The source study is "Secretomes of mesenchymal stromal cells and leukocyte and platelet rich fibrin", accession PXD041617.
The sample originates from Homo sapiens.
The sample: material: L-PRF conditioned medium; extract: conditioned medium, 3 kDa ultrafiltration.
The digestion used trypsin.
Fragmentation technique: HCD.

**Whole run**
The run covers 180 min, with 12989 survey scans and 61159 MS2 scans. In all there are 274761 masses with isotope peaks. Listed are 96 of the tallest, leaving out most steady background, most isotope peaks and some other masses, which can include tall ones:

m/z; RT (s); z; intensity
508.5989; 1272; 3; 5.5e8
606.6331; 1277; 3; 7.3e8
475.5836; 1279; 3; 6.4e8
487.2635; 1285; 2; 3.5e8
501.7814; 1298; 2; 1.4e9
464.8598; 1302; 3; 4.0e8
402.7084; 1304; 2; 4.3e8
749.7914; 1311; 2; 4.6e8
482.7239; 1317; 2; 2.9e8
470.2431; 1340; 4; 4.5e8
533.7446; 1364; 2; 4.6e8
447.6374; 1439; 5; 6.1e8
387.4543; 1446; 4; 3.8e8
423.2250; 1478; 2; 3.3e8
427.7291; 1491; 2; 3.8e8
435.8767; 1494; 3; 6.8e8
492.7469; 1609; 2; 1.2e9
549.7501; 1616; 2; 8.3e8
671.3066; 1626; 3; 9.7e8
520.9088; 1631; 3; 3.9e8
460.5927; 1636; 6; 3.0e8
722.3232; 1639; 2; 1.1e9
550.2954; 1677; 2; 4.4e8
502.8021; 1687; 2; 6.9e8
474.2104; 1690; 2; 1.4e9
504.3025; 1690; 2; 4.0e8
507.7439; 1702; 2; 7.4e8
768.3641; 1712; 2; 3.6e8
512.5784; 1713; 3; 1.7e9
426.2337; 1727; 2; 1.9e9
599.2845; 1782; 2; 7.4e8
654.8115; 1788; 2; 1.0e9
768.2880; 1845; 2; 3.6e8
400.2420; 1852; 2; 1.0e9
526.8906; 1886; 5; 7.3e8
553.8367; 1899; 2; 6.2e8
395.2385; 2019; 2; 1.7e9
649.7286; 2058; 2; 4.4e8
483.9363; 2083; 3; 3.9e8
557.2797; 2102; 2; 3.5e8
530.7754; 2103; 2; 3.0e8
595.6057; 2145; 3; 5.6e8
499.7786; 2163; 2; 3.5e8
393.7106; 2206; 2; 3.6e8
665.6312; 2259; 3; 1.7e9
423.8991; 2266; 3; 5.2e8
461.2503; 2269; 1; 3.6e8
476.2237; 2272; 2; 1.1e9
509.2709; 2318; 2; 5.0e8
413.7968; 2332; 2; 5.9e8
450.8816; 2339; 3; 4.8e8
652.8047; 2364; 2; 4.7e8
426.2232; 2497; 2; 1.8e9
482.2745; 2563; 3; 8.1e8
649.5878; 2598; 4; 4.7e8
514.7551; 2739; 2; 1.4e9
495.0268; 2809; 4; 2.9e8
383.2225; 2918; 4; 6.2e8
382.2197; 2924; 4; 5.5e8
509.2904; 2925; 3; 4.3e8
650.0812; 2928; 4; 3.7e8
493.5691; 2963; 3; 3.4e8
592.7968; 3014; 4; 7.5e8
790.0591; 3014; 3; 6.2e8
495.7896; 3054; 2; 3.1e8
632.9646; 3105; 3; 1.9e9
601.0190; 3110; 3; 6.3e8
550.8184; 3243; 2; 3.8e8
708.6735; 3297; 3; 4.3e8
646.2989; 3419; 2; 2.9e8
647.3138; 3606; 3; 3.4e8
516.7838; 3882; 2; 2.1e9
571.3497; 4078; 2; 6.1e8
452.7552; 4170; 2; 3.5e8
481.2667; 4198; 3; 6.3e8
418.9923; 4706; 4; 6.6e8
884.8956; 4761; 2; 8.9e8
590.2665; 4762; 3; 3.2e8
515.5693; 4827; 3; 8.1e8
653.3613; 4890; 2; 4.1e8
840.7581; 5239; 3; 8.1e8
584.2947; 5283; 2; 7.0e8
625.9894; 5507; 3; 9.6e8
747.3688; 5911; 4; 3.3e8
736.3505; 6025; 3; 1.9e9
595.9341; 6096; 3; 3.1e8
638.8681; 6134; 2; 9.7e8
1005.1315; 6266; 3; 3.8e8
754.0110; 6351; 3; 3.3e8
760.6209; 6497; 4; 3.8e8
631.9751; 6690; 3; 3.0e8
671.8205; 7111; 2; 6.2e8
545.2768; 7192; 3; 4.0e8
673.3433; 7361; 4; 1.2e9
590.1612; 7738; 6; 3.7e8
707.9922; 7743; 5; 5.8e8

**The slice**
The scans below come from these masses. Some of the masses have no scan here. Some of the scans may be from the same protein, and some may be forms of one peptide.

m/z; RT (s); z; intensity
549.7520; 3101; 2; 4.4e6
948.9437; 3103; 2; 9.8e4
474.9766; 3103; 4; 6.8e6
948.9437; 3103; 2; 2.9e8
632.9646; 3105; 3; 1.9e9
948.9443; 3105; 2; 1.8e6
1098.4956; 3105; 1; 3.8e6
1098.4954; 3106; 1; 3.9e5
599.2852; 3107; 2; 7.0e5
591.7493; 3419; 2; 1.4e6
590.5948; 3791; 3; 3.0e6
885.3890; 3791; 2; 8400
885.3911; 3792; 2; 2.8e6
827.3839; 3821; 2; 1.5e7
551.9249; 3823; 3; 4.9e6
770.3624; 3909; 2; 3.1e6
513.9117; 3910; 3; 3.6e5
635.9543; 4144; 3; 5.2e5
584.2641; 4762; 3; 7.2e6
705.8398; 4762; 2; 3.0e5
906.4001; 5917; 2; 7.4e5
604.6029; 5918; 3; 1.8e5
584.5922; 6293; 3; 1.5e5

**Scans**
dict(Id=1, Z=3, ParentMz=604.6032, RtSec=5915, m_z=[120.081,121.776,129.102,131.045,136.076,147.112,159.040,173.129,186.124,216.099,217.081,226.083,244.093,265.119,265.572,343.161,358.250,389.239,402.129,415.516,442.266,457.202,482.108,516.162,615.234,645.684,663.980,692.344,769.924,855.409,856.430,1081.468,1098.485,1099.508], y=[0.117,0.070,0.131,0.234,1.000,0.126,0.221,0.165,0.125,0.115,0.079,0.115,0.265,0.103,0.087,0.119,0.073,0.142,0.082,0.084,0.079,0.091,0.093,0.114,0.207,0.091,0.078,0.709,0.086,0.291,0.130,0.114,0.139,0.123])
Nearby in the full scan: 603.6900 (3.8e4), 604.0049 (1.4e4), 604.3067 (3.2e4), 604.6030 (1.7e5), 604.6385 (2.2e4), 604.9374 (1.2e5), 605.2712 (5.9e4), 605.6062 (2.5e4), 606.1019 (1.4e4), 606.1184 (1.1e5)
Explained peaks:
mz,ion
147.112,y1+
389.239,y3+
692.344,y6+
855.409,y7+
1098.485,y9+
159.040,b1+
402.129,b3+
516.162,b4+
615.234,b5+
129.102,y1-H2O+
1081.468,y9-NH3+
131.045,a1+
216.099,int. NE-CO
217.081,int. SE
226.083,int. NE-H2O
244.093,int. NE
343.161,int. ENV
457.202,int. NENV
136.076,immonium Y
Assignment: (+43.01)-DNENVVNEYSSELEK, probability 85%

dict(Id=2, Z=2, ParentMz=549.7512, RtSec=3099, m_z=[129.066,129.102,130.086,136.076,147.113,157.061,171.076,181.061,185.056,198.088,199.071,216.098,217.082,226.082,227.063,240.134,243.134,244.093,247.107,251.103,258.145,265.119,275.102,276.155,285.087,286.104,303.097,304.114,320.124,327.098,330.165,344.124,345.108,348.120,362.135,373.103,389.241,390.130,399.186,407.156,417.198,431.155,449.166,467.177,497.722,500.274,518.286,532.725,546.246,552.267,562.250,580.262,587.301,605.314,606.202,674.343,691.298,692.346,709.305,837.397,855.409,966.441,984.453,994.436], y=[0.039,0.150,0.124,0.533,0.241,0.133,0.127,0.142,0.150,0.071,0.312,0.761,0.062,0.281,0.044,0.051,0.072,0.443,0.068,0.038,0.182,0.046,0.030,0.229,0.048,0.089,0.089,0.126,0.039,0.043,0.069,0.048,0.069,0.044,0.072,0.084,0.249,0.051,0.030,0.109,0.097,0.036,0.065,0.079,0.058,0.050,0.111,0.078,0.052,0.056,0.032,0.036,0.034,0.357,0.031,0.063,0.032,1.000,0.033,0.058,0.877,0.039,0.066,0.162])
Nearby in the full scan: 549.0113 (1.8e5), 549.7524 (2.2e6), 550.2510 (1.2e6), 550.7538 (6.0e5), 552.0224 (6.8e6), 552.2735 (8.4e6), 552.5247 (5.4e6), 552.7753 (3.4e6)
Compared with scan 1, the neutral mass is about 713.30 Da lighter. The peaks in common include that scan's y1+, y3+, y6+ and y7+.
Explained peaks:
mz,ion
147.113,y1+
276.155,y2+
389.241,y3+
518.286,y4+
605.314,y5+
692.346,y6+
855.409,y7+
984.453,y8+
244.093,b2+
407.156,b3+
129.102,y1-H2O+
130.086,y1-NH3+
258.145,y2-H2O+
500.274,y4-H2O+
587.301,y5-H2O+
837.397,y7-H2O+
966.441,y8-H2O+
226.082,b2-H2O+
227.063,b2-NH3+
390.130,b3-NH3+
216.098,a2+
199.071,int. SE-H2O
217.082,int. SE
243.134,int. EL
251.103,int. YS
286.104,int. SSE-H2O
304.114,int. SSE
330.165,int. SEL
417.198,int. SSEL
467.177,int. EYSS
136.076,immonium Y
Assignment: NEYSSELEK, probability 99%

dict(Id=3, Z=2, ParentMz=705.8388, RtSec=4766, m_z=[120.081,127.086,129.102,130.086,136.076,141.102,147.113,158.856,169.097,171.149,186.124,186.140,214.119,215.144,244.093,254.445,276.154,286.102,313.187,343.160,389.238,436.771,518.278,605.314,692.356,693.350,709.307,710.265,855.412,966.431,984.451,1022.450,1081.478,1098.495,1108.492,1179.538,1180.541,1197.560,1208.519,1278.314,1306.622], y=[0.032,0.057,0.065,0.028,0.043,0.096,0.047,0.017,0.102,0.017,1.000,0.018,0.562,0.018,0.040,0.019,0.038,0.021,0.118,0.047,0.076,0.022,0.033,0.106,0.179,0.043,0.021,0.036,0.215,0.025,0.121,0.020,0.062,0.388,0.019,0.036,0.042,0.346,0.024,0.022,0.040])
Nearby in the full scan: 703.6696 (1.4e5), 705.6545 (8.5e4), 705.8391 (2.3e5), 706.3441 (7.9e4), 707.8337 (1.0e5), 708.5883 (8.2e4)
Against scan 2, this peptide measures about 312.18 Da heavier. The peaks in common include that scan's y1+, y2+, y3+, y4+, y5+, y6+, y7+ and y8+.
Explained peaks:
mz,ion
147.113,y1+
276.154,y2+
389.238,y3+
518.278,y4+
605.314,y5+
692.356,y6+
855.412,y7+
984.451,y8+
1098.495,y9+
1197.560,y10+
214.119,b2+
313.187,b3+
1022.450,b9+
129.102,y1-H2O+
130.086,y1-NH3+
966.431,y8-H2O+
1081.478,y9-NH3+
1179.538,y10-H2O+
1180.541,y10-NH3+
186.124,a2+
244.093,int. NE
343.160,int. VNE
136.076,immonium Y
Assignment: NVVNEYSSELEK, probability 99%

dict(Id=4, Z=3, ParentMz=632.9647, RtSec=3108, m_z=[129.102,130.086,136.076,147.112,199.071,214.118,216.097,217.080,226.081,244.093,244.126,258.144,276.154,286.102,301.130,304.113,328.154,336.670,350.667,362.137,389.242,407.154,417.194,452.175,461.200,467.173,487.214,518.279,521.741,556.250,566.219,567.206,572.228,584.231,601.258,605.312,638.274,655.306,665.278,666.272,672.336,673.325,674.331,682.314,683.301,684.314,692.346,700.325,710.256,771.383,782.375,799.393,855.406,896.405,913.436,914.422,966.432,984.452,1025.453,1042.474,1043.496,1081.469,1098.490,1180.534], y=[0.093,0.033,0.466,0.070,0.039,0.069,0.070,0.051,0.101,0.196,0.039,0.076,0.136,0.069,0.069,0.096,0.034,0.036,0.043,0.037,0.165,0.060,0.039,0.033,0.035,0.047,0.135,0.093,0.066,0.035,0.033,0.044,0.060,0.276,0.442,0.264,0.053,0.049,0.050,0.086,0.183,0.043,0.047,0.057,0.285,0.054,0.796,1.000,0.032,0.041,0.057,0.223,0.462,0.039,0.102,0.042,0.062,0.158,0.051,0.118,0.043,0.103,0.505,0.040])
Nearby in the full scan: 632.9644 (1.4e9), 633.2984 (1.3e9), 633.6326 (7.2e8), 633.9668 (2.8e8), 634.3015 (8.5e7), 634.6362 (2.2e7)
Relative to scan 3, this peptide measures about 486.21 Da heavier. Recurring here: scan 3's y2+, y3+, y4+, y5+, y6+, y7+, y8+ and y9+. Moved by the same mass: scan 3's b2+ to 700.325 (b6+ here), b3+ to 799.393 (b7+ here).
Explained peaks:
mz,ion
147.112,y1+
276.154,y2+
389.242,y3+
518.279,y4+
605.312,y5+
692.346,y6+
855.406,y7+
984.452,y8+
1098.490,y9+
244.126,b2+
487.214,b4+
601.258,b5+
301.130,b5++
700.325,b6+
350.667,b6++
799.393,b7+
913.436,b8+
1042.474,b9+
521.741,b9++
129.102,y1-H2O+
130.086,y1-NH3+
258.144,y2-H2O+
674.331,y6-H2O+
966.432,y8-H2O+
1081.469,y9-NH3+
1180.534,y10-NH3+
584.231,b5-NH3+
682.314,b6-H2O+
683.301,b6-NH3+
782.375,b7-NH3+
896.405,b8-NH3+
1025.453,b9-NH3+
638.274,b11-NH3++
199.071,int. SE-H2O
214.118,int. NV
216.097,int. NE-CO
217.080,int. SE
226.081,int. NE-H2O
244.093,int. NE
286.102,int. SSE-H2O
304.113,int. SSE
407.154,int. NEY
417.194,int. SSEL
467.173,int. EYSS
136.076,immonium Y
Assignment: KDNENVVNEYSSELEK, probability 99%

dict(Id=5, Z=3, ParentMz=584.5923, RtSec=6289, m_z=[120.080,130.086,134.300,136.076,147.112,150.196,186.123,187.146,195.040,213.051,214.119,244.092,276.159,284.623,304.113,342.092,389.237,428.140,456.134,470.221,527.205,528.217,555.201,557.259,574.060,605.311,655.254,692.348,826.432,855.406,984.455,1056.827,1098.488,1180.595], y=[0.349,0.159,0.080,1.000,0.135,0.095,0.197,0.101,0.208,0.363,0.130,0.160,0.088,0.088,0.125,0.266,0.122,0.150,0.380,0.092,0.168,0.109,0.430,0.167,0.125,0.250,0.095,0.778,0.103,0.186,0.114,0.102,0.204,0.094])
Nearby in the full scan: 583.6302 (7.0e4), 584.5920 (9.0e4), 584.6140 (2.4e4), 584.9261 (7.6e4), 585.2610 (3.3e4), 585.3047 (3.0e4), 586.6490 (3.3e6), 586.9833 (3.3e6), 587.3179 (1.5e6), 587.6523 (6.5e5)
Compared with scan 1, this peptide measures about 60.03 Da lighter. Recurring here: scan 1's y1+, y3+, y6+, y7+ and y9+. Shifted by that mass: that scan's b3+ to 342.092, b4+ to 456.134, b5+ to 555.201.
Explained peaks:
mz,ion
147.112,y1+
276.159,y2+
389.237,y3+
605.311,y5+
692.348,y6+
855.406,y7+
984.455,y8+
1098.488,y9+
213.051,b2+
342.092,b3+
456.134,b4+
555.201,b5+
130.086,y1-NH3+
195.040,b2-H2O+
428.140,a4+
527.205,a5+
186.123,int. NV-CO
214.119,int. NV
244.092,int. EN
304.113,int. SSE
136.076,immonium Y
Assignment: DN(-17.03)ENVVNEYSSELEK, probability 70%

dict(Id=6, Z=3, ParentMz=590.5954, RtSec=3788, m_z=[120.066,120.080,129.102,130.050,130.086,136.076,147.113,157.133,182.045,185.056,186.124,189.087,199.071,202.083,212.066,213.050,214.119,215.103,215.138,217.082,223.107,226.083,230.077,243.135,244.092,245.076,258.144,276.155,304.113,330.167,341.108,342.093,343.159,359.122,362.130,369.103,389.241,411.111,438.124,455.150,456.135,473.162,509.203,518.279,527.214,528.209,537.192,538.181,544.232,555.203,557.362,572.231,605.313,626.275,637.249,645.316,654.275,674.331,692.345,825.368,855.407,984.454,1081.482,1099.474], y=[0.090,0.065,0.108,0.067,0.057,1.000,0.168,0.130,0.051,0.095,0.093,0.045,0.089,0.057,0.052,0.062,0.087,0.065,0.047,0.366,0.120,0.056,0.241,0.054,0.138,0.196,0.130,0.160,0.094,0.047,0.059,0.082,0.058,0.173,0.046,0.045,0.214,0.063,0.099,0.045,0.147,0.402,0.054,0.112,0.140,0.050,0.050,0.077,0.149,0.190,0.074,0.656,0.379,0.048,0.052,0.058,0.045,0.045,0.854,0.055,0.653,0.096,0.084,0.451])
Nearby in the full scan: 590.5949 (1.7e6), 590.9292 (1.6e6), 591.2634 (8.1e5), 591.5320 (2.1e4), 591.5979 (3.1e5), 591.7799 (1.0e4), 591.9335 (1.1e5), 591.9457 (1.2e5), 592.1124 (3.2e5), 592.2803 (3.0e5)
Compared with scan 1, this peptide measures about 42.02 Da lighter. Recurring here: that scan's y1+, y3+, y6+ and y7+.
Explained peaks:
mz,ion
147.113,y1+
276.155,y2+
389.241,y3+
518.279,y4+
605.313,y5+
692.345,y6+
855.407,y7+
984.454,y8+
1099.474,y9+
230.077,b2+
359.122,b3+
473.162,b4+
572.231,b5+
129.102,y1-H2O+
130.086,y1-NH3+
258.144,y2-H2O+
674.331,y6-H2O+
212.066,b2-H2O+
213.050,b2-NH3+
341.108,b3-H2O+
342.093,b3-NH3+
455.150,b4-H2O+
456.135,b4-NH3+
555.203,b5-NH3+
654.275,b6-NH3+
202.083,a2+
544.232,a5+
186.124,int. NV-CO
189.087,int. SE-CO
199.071,int. SE-H2O
214.119,int. NV
215.103,int. VN(+0.98)
215.138,int. EL-CO
217.082,int. SE
226.083,int. NE-H2O
243.135,int. EL
244.092,int. NE
245.076,int. N(+0.98)E
304.113,int. SSE
330.167,int. SEL
343.159,int. ENV
136.076,immonium Y
Assignment: DNENVVN(+0.98)EYSSELEK, probability 98%

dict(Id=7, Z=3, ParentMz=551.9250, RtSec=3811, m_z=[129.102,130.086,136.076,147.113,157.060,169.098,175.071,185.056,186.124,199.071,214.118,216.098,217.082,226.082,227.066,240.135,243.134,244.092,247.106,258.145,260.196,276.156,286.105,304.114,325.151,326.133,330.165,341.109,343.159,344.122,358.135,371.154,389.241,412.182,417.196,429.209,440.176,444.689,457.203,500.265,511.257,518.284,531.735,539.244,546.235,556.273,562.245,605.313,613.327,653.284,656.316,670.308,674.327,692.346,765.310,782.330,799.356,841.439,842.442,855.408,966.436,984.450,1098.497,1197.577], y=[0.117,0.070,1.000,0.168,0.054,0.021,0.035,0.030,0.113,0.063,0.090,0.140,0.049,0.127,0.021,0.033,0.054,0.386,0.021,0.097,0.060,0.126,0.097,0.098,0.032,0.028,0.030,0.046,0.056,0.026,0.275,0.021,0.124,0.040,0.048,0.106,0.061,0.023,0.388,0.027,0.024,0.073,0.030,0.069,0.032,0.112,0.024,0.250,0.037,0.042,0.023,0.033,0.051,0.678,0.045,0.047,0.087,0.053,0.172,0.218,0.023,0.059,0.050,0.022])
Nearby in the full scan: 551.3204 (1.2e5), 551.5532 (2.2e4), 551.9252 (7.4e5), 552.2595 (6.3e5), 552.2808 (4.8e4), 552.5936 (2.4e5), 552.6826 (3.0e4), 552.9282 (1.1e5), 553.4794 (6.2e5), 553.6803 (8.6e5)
Relative to scan 3, this peptide measures about 243.09 Da heavier. The peaks in common include that scan's y2+, y3+, y4+, y5+, y6+, y7+, y8+ and y9+. Moved by the same mass: that scan's b2+ to 457.203 (b4+ here), b3+ to 556.273 (b5+ here).
Explained peaks:
mz,ion
147.113,y1+
276.156,y2+
389.241,y3+
518.284,y4+
605.313,y5+
692.346,y6+
855.408,y7+
984.450,y8+
1098.497,y9+
244.092,b2+
358.135,b3+
457.203,b4+
556.273,b5+
670.308,b6+
799.356,b7+
129.102,y1-H2O+
130.086,y1-NH3+
258.145,y2-H2O+
500.265,y4-H2O+
674.327,y6-H2O+
966.436,y8-H2O+
226.082,b2-H2O+
227.066,b2-NH3+
341.109,b3-NH3+
440.176,b4-NH3+
539.244,b5-NH3+
653.284,b6-NH3+
782.330,b7-NH3+
216.098,a2+
429.209,a4+
157.060,int. SS-H2O
175.071,int. SS
186.124,int. NV-CO
199.071,int. SE-H2O
214.118,int. NV
217.082,int. SE
243.134,int. EL
286.105,int. SSE-H2O
304.114,int. SSE
325.151,int. ENV-H2O
330.165,int. SEL
343.159,int. ENV
417.196,int. SSEL
136.076,immonium Y
Assignment: NENVVNEYSSELEK, probability 99%

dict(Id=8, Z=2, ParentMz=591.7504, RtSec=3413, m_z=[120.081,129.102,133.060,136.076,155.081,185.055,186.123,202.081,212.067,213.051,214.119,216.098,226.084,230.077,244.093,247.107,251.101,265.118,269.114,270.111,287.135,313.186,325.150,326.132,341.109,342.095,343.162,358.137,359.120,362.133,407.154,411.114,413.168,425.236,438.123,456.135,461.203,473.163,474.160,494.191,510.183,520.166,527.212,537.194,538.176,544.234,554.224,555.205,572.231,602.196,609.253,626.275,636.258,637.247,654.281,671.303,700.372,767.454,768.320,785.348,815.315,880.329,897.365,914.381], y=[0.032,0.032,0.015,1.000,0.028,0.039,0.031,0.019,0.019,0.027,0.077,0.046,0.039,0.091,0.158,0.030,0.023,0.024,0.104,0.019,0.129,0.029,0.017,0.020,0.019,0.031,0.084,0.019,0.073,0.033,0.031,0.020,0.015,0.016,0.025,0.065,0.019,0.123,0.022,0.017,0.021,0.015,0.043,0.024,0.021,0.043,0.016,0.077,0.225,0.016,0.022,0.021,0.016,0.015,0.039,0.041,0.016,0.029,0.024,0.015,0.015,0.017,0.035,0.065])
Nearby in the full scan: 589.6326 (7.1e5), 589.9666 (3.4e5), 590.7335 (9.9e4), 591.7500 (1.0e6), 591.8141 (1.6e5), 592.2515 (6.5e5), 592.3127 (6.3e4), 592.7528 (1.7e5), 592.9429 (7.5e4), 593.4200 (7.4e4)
Relative to scan 6, this peptide measures about 587.28 Da lighter. The peaks in common include that scan's b2+, b3+, b4+ and b5+.
Explained peaks:
mz,ion
269.114,y2+
230.077,b2+
359.120,b3+
473.163,b4+
572.231,b5+
671.303,b6+
785.348,b7+
914.381,b8+
251.101,y2-H2O+
494.191,y4-H2O+
212.067,b2-H2O+
213.051,b2-NH3+
341.109,b3-H2O+
342.095,b3-NH3+
456.135,b4-NH3+
554.224,b5-H2O+
555.205,b5-NH3+
768.320,b7-NH3+
897.365,b8-NH3+
202.081,a2+
544.234,a5+
186.123,int. NV-CO
214.119,int. NV
216.098,int. NE-CO
226.084,int. NE-H2O
244.093,int. NE
313.186,int. NVV
325.150,int. ENV-H2O
343.162,int. ENV
358.137,int. NEN
407.154,int. NEY
136.076,immonium Y
Assignment: DNENVVNEYS, probability 99%

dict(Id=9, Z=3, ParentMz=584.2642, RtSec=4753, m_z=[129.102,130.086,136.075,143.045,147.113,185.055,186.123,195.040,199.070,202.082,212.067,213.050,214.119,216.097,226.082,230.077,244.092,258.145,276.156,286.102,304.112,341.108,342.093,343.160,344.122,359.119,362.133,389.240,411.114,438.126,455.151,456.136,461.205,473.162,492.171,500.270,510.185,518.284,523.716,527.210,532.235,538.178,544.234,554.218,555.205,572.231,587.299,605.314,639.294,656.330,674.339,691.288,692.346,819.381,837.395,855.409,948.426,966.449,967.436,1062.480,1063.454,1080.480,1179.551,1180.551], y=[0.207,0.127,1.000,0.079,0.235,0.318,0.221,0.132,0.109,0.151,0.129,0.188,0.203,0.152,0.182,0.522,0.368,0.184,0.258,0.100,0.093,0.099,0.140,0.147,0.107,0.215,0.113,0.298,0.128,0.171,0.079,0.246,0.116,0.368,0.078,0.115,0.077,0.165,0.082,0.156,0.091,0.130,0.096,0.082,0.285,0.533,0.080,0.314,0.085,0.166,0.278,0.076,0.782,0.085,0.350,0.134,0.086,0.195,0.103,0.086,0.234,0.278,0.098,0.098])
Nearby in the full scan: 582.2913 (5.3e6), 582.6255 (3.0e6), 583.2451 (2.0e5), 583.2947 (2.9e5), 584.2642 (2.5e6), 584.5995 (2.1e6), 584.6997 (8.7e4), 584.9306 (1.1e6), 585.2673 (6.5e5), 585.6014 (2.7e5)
Compared with scan 6, the neutral mass is about 18.99 Da lighter. The peaks in common include that scan's b5+, y1+, y2+, y3+, y4+, y5+, y6+ and y7+. Moved by the same mass: that scan's y9+ to 1080.480.
Explained peaks:
mz,ion
147.113,y1+
276.156,y2+
389.240,y3+
518.284,y4+
605.314,y5+
692.346,y6+
855.409,y7+
966.449,y8+
1080.480,y9+
1179.551,y10+
230.077,b2+
359.119,b3+
473.162,b4+
572.231,b5+
129.102,y1-H2O+
130.086,y1-NH3+
258.145,y2-H2O+
500.270,y4-H2O+
587.299,y5-H2O+
674.339,y6-H2O+
837.395,y7-H2O+
948.426,y8-H2O+
1062.480,y9-H2O+
1063.454,y9-NH3+
532.235,y9-NH3++
212.067,b2-H2O+
213.050,b2-NH3+
341.108,b3-H2O+
342.093,b3-NH3+
455.151,b4-H2O+
456.136,b4-NH3+
554.218,b5-H2O+
555.205,b5-NH3+
202.082,a2+
544.234,a5+
186.123,int. NV-CO
214.119,int. NV
216.097,int. NE-CO
226.082,int. NE(-18.01)
244.092,int. NE
286.102,int. SSE-H2O
304.112,int. SSE
343.160,int. ENV
344.122,int. E(-18.01)YS-H2O
362.133,int. E(-18.01)YS
136.075,immonium Y
1180.551,y10+ 13C
Assignment: DNENVVNE(-18.01)YSSELEK, probability 50% or DNENVVNEYS(-18.01)SELEK, probability 30%
Positional isomers that this scan does not fully resolve.

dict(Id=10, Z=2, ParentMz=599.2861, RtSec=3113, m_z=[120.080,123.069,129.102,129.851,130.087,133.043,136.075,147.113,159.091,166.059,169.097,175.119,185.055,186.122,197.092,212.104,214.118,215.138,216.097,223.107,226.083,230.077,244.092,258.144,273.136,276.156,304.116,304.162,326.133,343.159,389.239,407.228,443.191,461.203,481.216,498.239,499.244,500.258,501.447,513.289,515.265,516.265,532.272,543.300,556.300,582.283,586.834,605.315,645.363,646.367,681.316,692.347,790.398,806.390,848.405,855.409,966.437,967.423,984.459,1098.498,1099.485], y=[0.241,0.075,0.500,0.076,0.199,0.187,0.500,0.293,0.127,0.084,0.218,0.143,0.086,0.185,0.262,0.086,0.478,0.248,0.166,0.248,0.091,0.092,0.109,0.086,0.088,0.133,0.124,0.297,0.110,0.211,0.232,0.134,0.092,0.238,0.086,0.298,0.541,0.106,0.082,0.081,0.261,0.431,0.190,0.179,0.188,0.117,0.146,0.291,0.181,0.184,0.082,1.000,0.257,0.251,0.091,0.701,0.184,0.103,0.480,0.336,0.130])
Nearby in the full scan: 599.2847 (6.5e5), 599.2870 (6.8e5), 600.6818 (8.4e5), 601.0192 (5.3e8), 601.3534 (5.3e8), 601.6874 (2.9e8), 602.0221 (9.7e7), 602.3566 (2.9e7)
Compared with scan 2, this peptide measures about 99.07 Da heavier. The peaks in common include scan 2's y1+, y2+, y3+, y5+, y6+, y7+ and y8+. Shifted by that mass: scan 2's b2+ to 343.159 (b3+ here).
Explained peaks:
mz,ion
147.113,y1+
276.156,y2+
389.239,y3+
605.315,y5+
692.347,y6+
855.409,y7+
984.459,y8+
1098.498,y9+
214.118,b2+
343.159,b3+
129.102,y1-H2O+
130.087,y1-NH3+
258.144,y2-H2O+
966.437,y8-H2O+
967.423,y8-NH3+
197.092,b2-NH3+
326.133,b3-NH3+
186.122,a2+
216.097,int. NE-CO
226.083,int. NE-H2O
244.092,int. NE
304.116,int. SSE
136.075,immonium Y
Assignment: VNEYSSELEK, probability 99%

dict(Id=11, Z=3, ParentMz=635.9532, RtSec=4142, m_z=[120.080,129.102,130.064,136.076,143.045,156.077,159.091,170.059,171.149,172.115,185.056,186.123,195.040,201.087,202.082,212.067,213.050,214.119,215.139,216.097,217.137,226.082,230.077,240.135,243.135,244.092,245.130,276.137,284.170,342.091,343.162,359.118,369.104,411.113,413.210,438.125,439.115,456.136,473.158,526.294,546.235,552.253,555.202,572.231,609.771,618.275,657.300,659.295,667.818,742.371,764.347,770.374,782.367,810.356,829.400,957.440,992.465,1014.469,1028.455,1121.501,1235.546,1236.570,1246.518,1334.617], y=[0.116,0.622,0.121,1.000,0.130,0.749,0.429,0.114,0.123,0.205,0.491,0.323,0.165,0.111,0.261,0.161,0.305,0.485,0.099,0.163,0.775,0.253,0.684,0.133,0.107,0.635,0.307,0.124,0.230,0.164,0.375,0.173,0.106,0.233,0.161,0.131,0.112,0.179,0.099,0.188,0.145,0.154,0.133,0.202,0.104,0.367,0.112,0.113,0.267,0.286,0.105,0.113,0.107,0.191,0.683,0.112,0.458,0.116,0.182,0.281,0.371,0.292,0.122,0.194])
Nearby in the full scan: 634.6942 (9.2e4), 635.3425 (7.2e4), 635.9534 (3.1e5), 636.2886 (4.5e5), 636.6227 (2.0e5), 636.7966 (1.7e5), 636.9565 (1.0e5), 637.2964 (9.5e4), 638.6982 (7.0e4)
Against scan 8, this peptide measures about 723.35 Da heavier. The peaks in common include that scan's b2+, b3+, b4+ and b5+. Shifted by that mass: that scan's y2+ to 992.465 (y8+ here).
Explained peaks:
mz,ion
156.077,y1+
284.170,y2+
413.210,y3+
526.294,y4+
742.371,y6+
829.400,y7+
992.465,y8+
1121.501,y9+
1235.546,y10+
618.275,y10++
1334.617,y11+
667.818,y11++
230.077,b2+
359.118,b3+
473.158,b4+
572.231,b5+
552.253,y9-H2O++
609.771,y10-NH3++
659.295,y11-NH3++
212.067,b2-H2O+
213.050,b2-NH3+
342.091,b3-NH3+
456.136,b4-NH3+
555.202,b5-NH3+
202.082,a2+
186.123,int. NV-CO
214.119,int. NV
216.097,int. NE-CO
226.082,int. NE-H2O
244.092,int. NE
343.162,int. ENV
136.076,immonium Y
Assignment: DNENVVNEYSSELEKH, probability 99%

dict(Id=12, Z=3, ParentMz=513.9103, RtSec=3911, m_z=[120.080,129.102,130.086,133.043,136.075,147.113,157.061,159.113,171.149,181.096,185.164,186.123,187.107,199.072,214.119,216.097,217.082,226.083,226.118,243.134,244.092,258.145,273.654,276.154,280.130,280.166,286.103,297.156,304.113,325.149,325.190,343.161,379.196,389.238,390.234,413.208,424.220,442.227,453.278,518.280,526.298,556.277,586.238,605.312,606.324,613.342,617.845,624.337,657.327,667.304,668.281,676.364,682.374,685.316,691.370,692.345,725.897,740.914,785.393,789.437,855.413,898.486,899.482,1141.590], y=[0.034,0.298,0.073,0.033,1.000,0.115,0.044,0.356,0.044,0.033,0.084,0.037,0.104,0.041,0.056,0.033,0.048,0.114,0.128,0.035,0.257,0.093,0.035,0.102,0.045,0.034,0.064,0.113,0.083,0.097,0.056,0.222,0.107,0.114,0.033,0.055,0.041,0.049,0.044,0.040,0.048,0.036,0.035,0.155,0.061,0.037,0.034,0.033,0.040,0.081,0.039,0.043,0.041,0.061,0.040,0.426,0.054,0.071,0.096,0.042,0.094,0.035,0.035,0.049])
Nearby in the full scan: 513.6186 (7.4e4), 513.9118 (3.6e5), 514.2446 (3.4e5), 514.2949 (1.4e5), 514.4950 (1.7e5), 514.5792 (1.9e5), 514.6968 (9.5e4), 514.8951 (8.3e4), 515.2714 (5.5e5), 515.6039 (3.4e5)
Against scan 7, the neutral mass is about 114.04 Da lighter. Shared peaks include scan 7's y1+, y2+, y3+, y4+, y5+, y6+ and y7+. Moved by the same mass: scan 7's b3+ to 244.092 (b2+ here), b4+ to 343.161 (b3+ here), b5+ to 442.227 (b4+ here), b6+ to 556.277 (b5+ here), b7+ to 685.316 (b6+ here).
Explained peaks:
mz,ion
147.113,y1+
276.154,y2+
389.238,y3+
518.280,y4+
605.312,y5+
692.345,y6+
855.413,y7+
244.092,b2+
343.161,b3+
442.227,b4+
556.277,b5+
685.316,b6+
129.102,y1-H2O+
130.086,y1-NH3+
258.145,y2-H2O+
226.083,b2-H2O+
325.149,b3-H2O+
424.220,b4-H2O+
667.304,b6-H2O+
668.281,b6-NH3+
216.097,a2+
186.123,int. NV-CO
199.072,int. SE-H2O
214.119,int. NV
217.082,int. SE
243.134,int. EL
286.103,int. SSE-H2O
304.113,int. SSE
136.075,immonium Y
Assignment: ENVVNEYSSELEK, probability 99%

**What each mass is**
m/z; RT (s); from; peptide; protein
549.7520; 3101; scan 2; NEYSSELEK; FGB
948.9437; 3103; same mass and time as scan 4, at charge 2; KDNENVVNEYSSELEK; FGB
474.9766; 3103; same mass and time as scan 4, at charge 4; KDNENVVNEYSSELEK; FGB
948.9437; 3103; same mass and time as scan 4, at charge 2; KDNENVVNEYSSELEK; FGB
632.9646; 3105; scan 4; KDNENVVNEYSSELEK; FGB
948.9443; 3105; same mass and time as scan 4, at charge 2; KDNENVVNEYSSELEK; FGB
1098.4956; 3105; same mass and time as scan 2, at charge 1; NEYSSELEK; FGB
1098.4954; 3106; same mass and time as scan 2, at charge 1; NEYSSELEK; FGB
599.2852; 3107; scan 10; VNEYSSELEK; FGB
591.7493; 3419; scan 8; DNENVVNEYS; FGB
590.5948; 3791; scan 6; DNENVVN(+0.98)EYSSELEK; FGB
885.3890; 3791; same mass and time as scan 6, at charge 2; DNENVVN(+0.98)EYSSELEK; FGB
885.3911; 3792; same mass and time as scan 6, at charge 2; DNENVVN(+0.98)EYSSELEK; FGB
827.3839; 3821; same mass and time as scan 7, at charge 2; NENVVNEYSSELEK; FGB
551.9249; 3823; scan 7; NENVVNEYSSELEK; FGB
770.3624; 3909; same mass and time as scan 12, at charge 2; ENVVNEYSSELEK; FGB
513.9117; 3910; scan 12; ENVVNEYSSELEK; FGB
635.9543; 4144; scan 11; DNENVVNEYSSELEKH; FGB
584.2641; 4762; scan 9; DNENVVNE(-18.01)YSSELEK (site uncertain); FGB
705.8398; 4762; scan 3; NVVNEYSSELEK; FGB
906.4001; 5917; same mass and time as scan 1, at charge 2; (+43.01)-DNENVVNEYSSELEK; FGB
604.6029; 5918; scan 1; (+43.01)-DNENVVNEYSSELEK; FGB
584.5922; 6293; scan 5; DN(-17.03)ENVVNEYSSELEK (uncertain); FGB, if the peptide is right

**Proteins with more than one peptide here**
- Scans 1, 2, 3, 4, 6, 7, 8, 9, 10, 11 and 12: 9 peptides of Fibrinogen beta chain (FGB, P02675). These scans cover residues 163-179 of its 491 residues. Scan 5 may belong here too.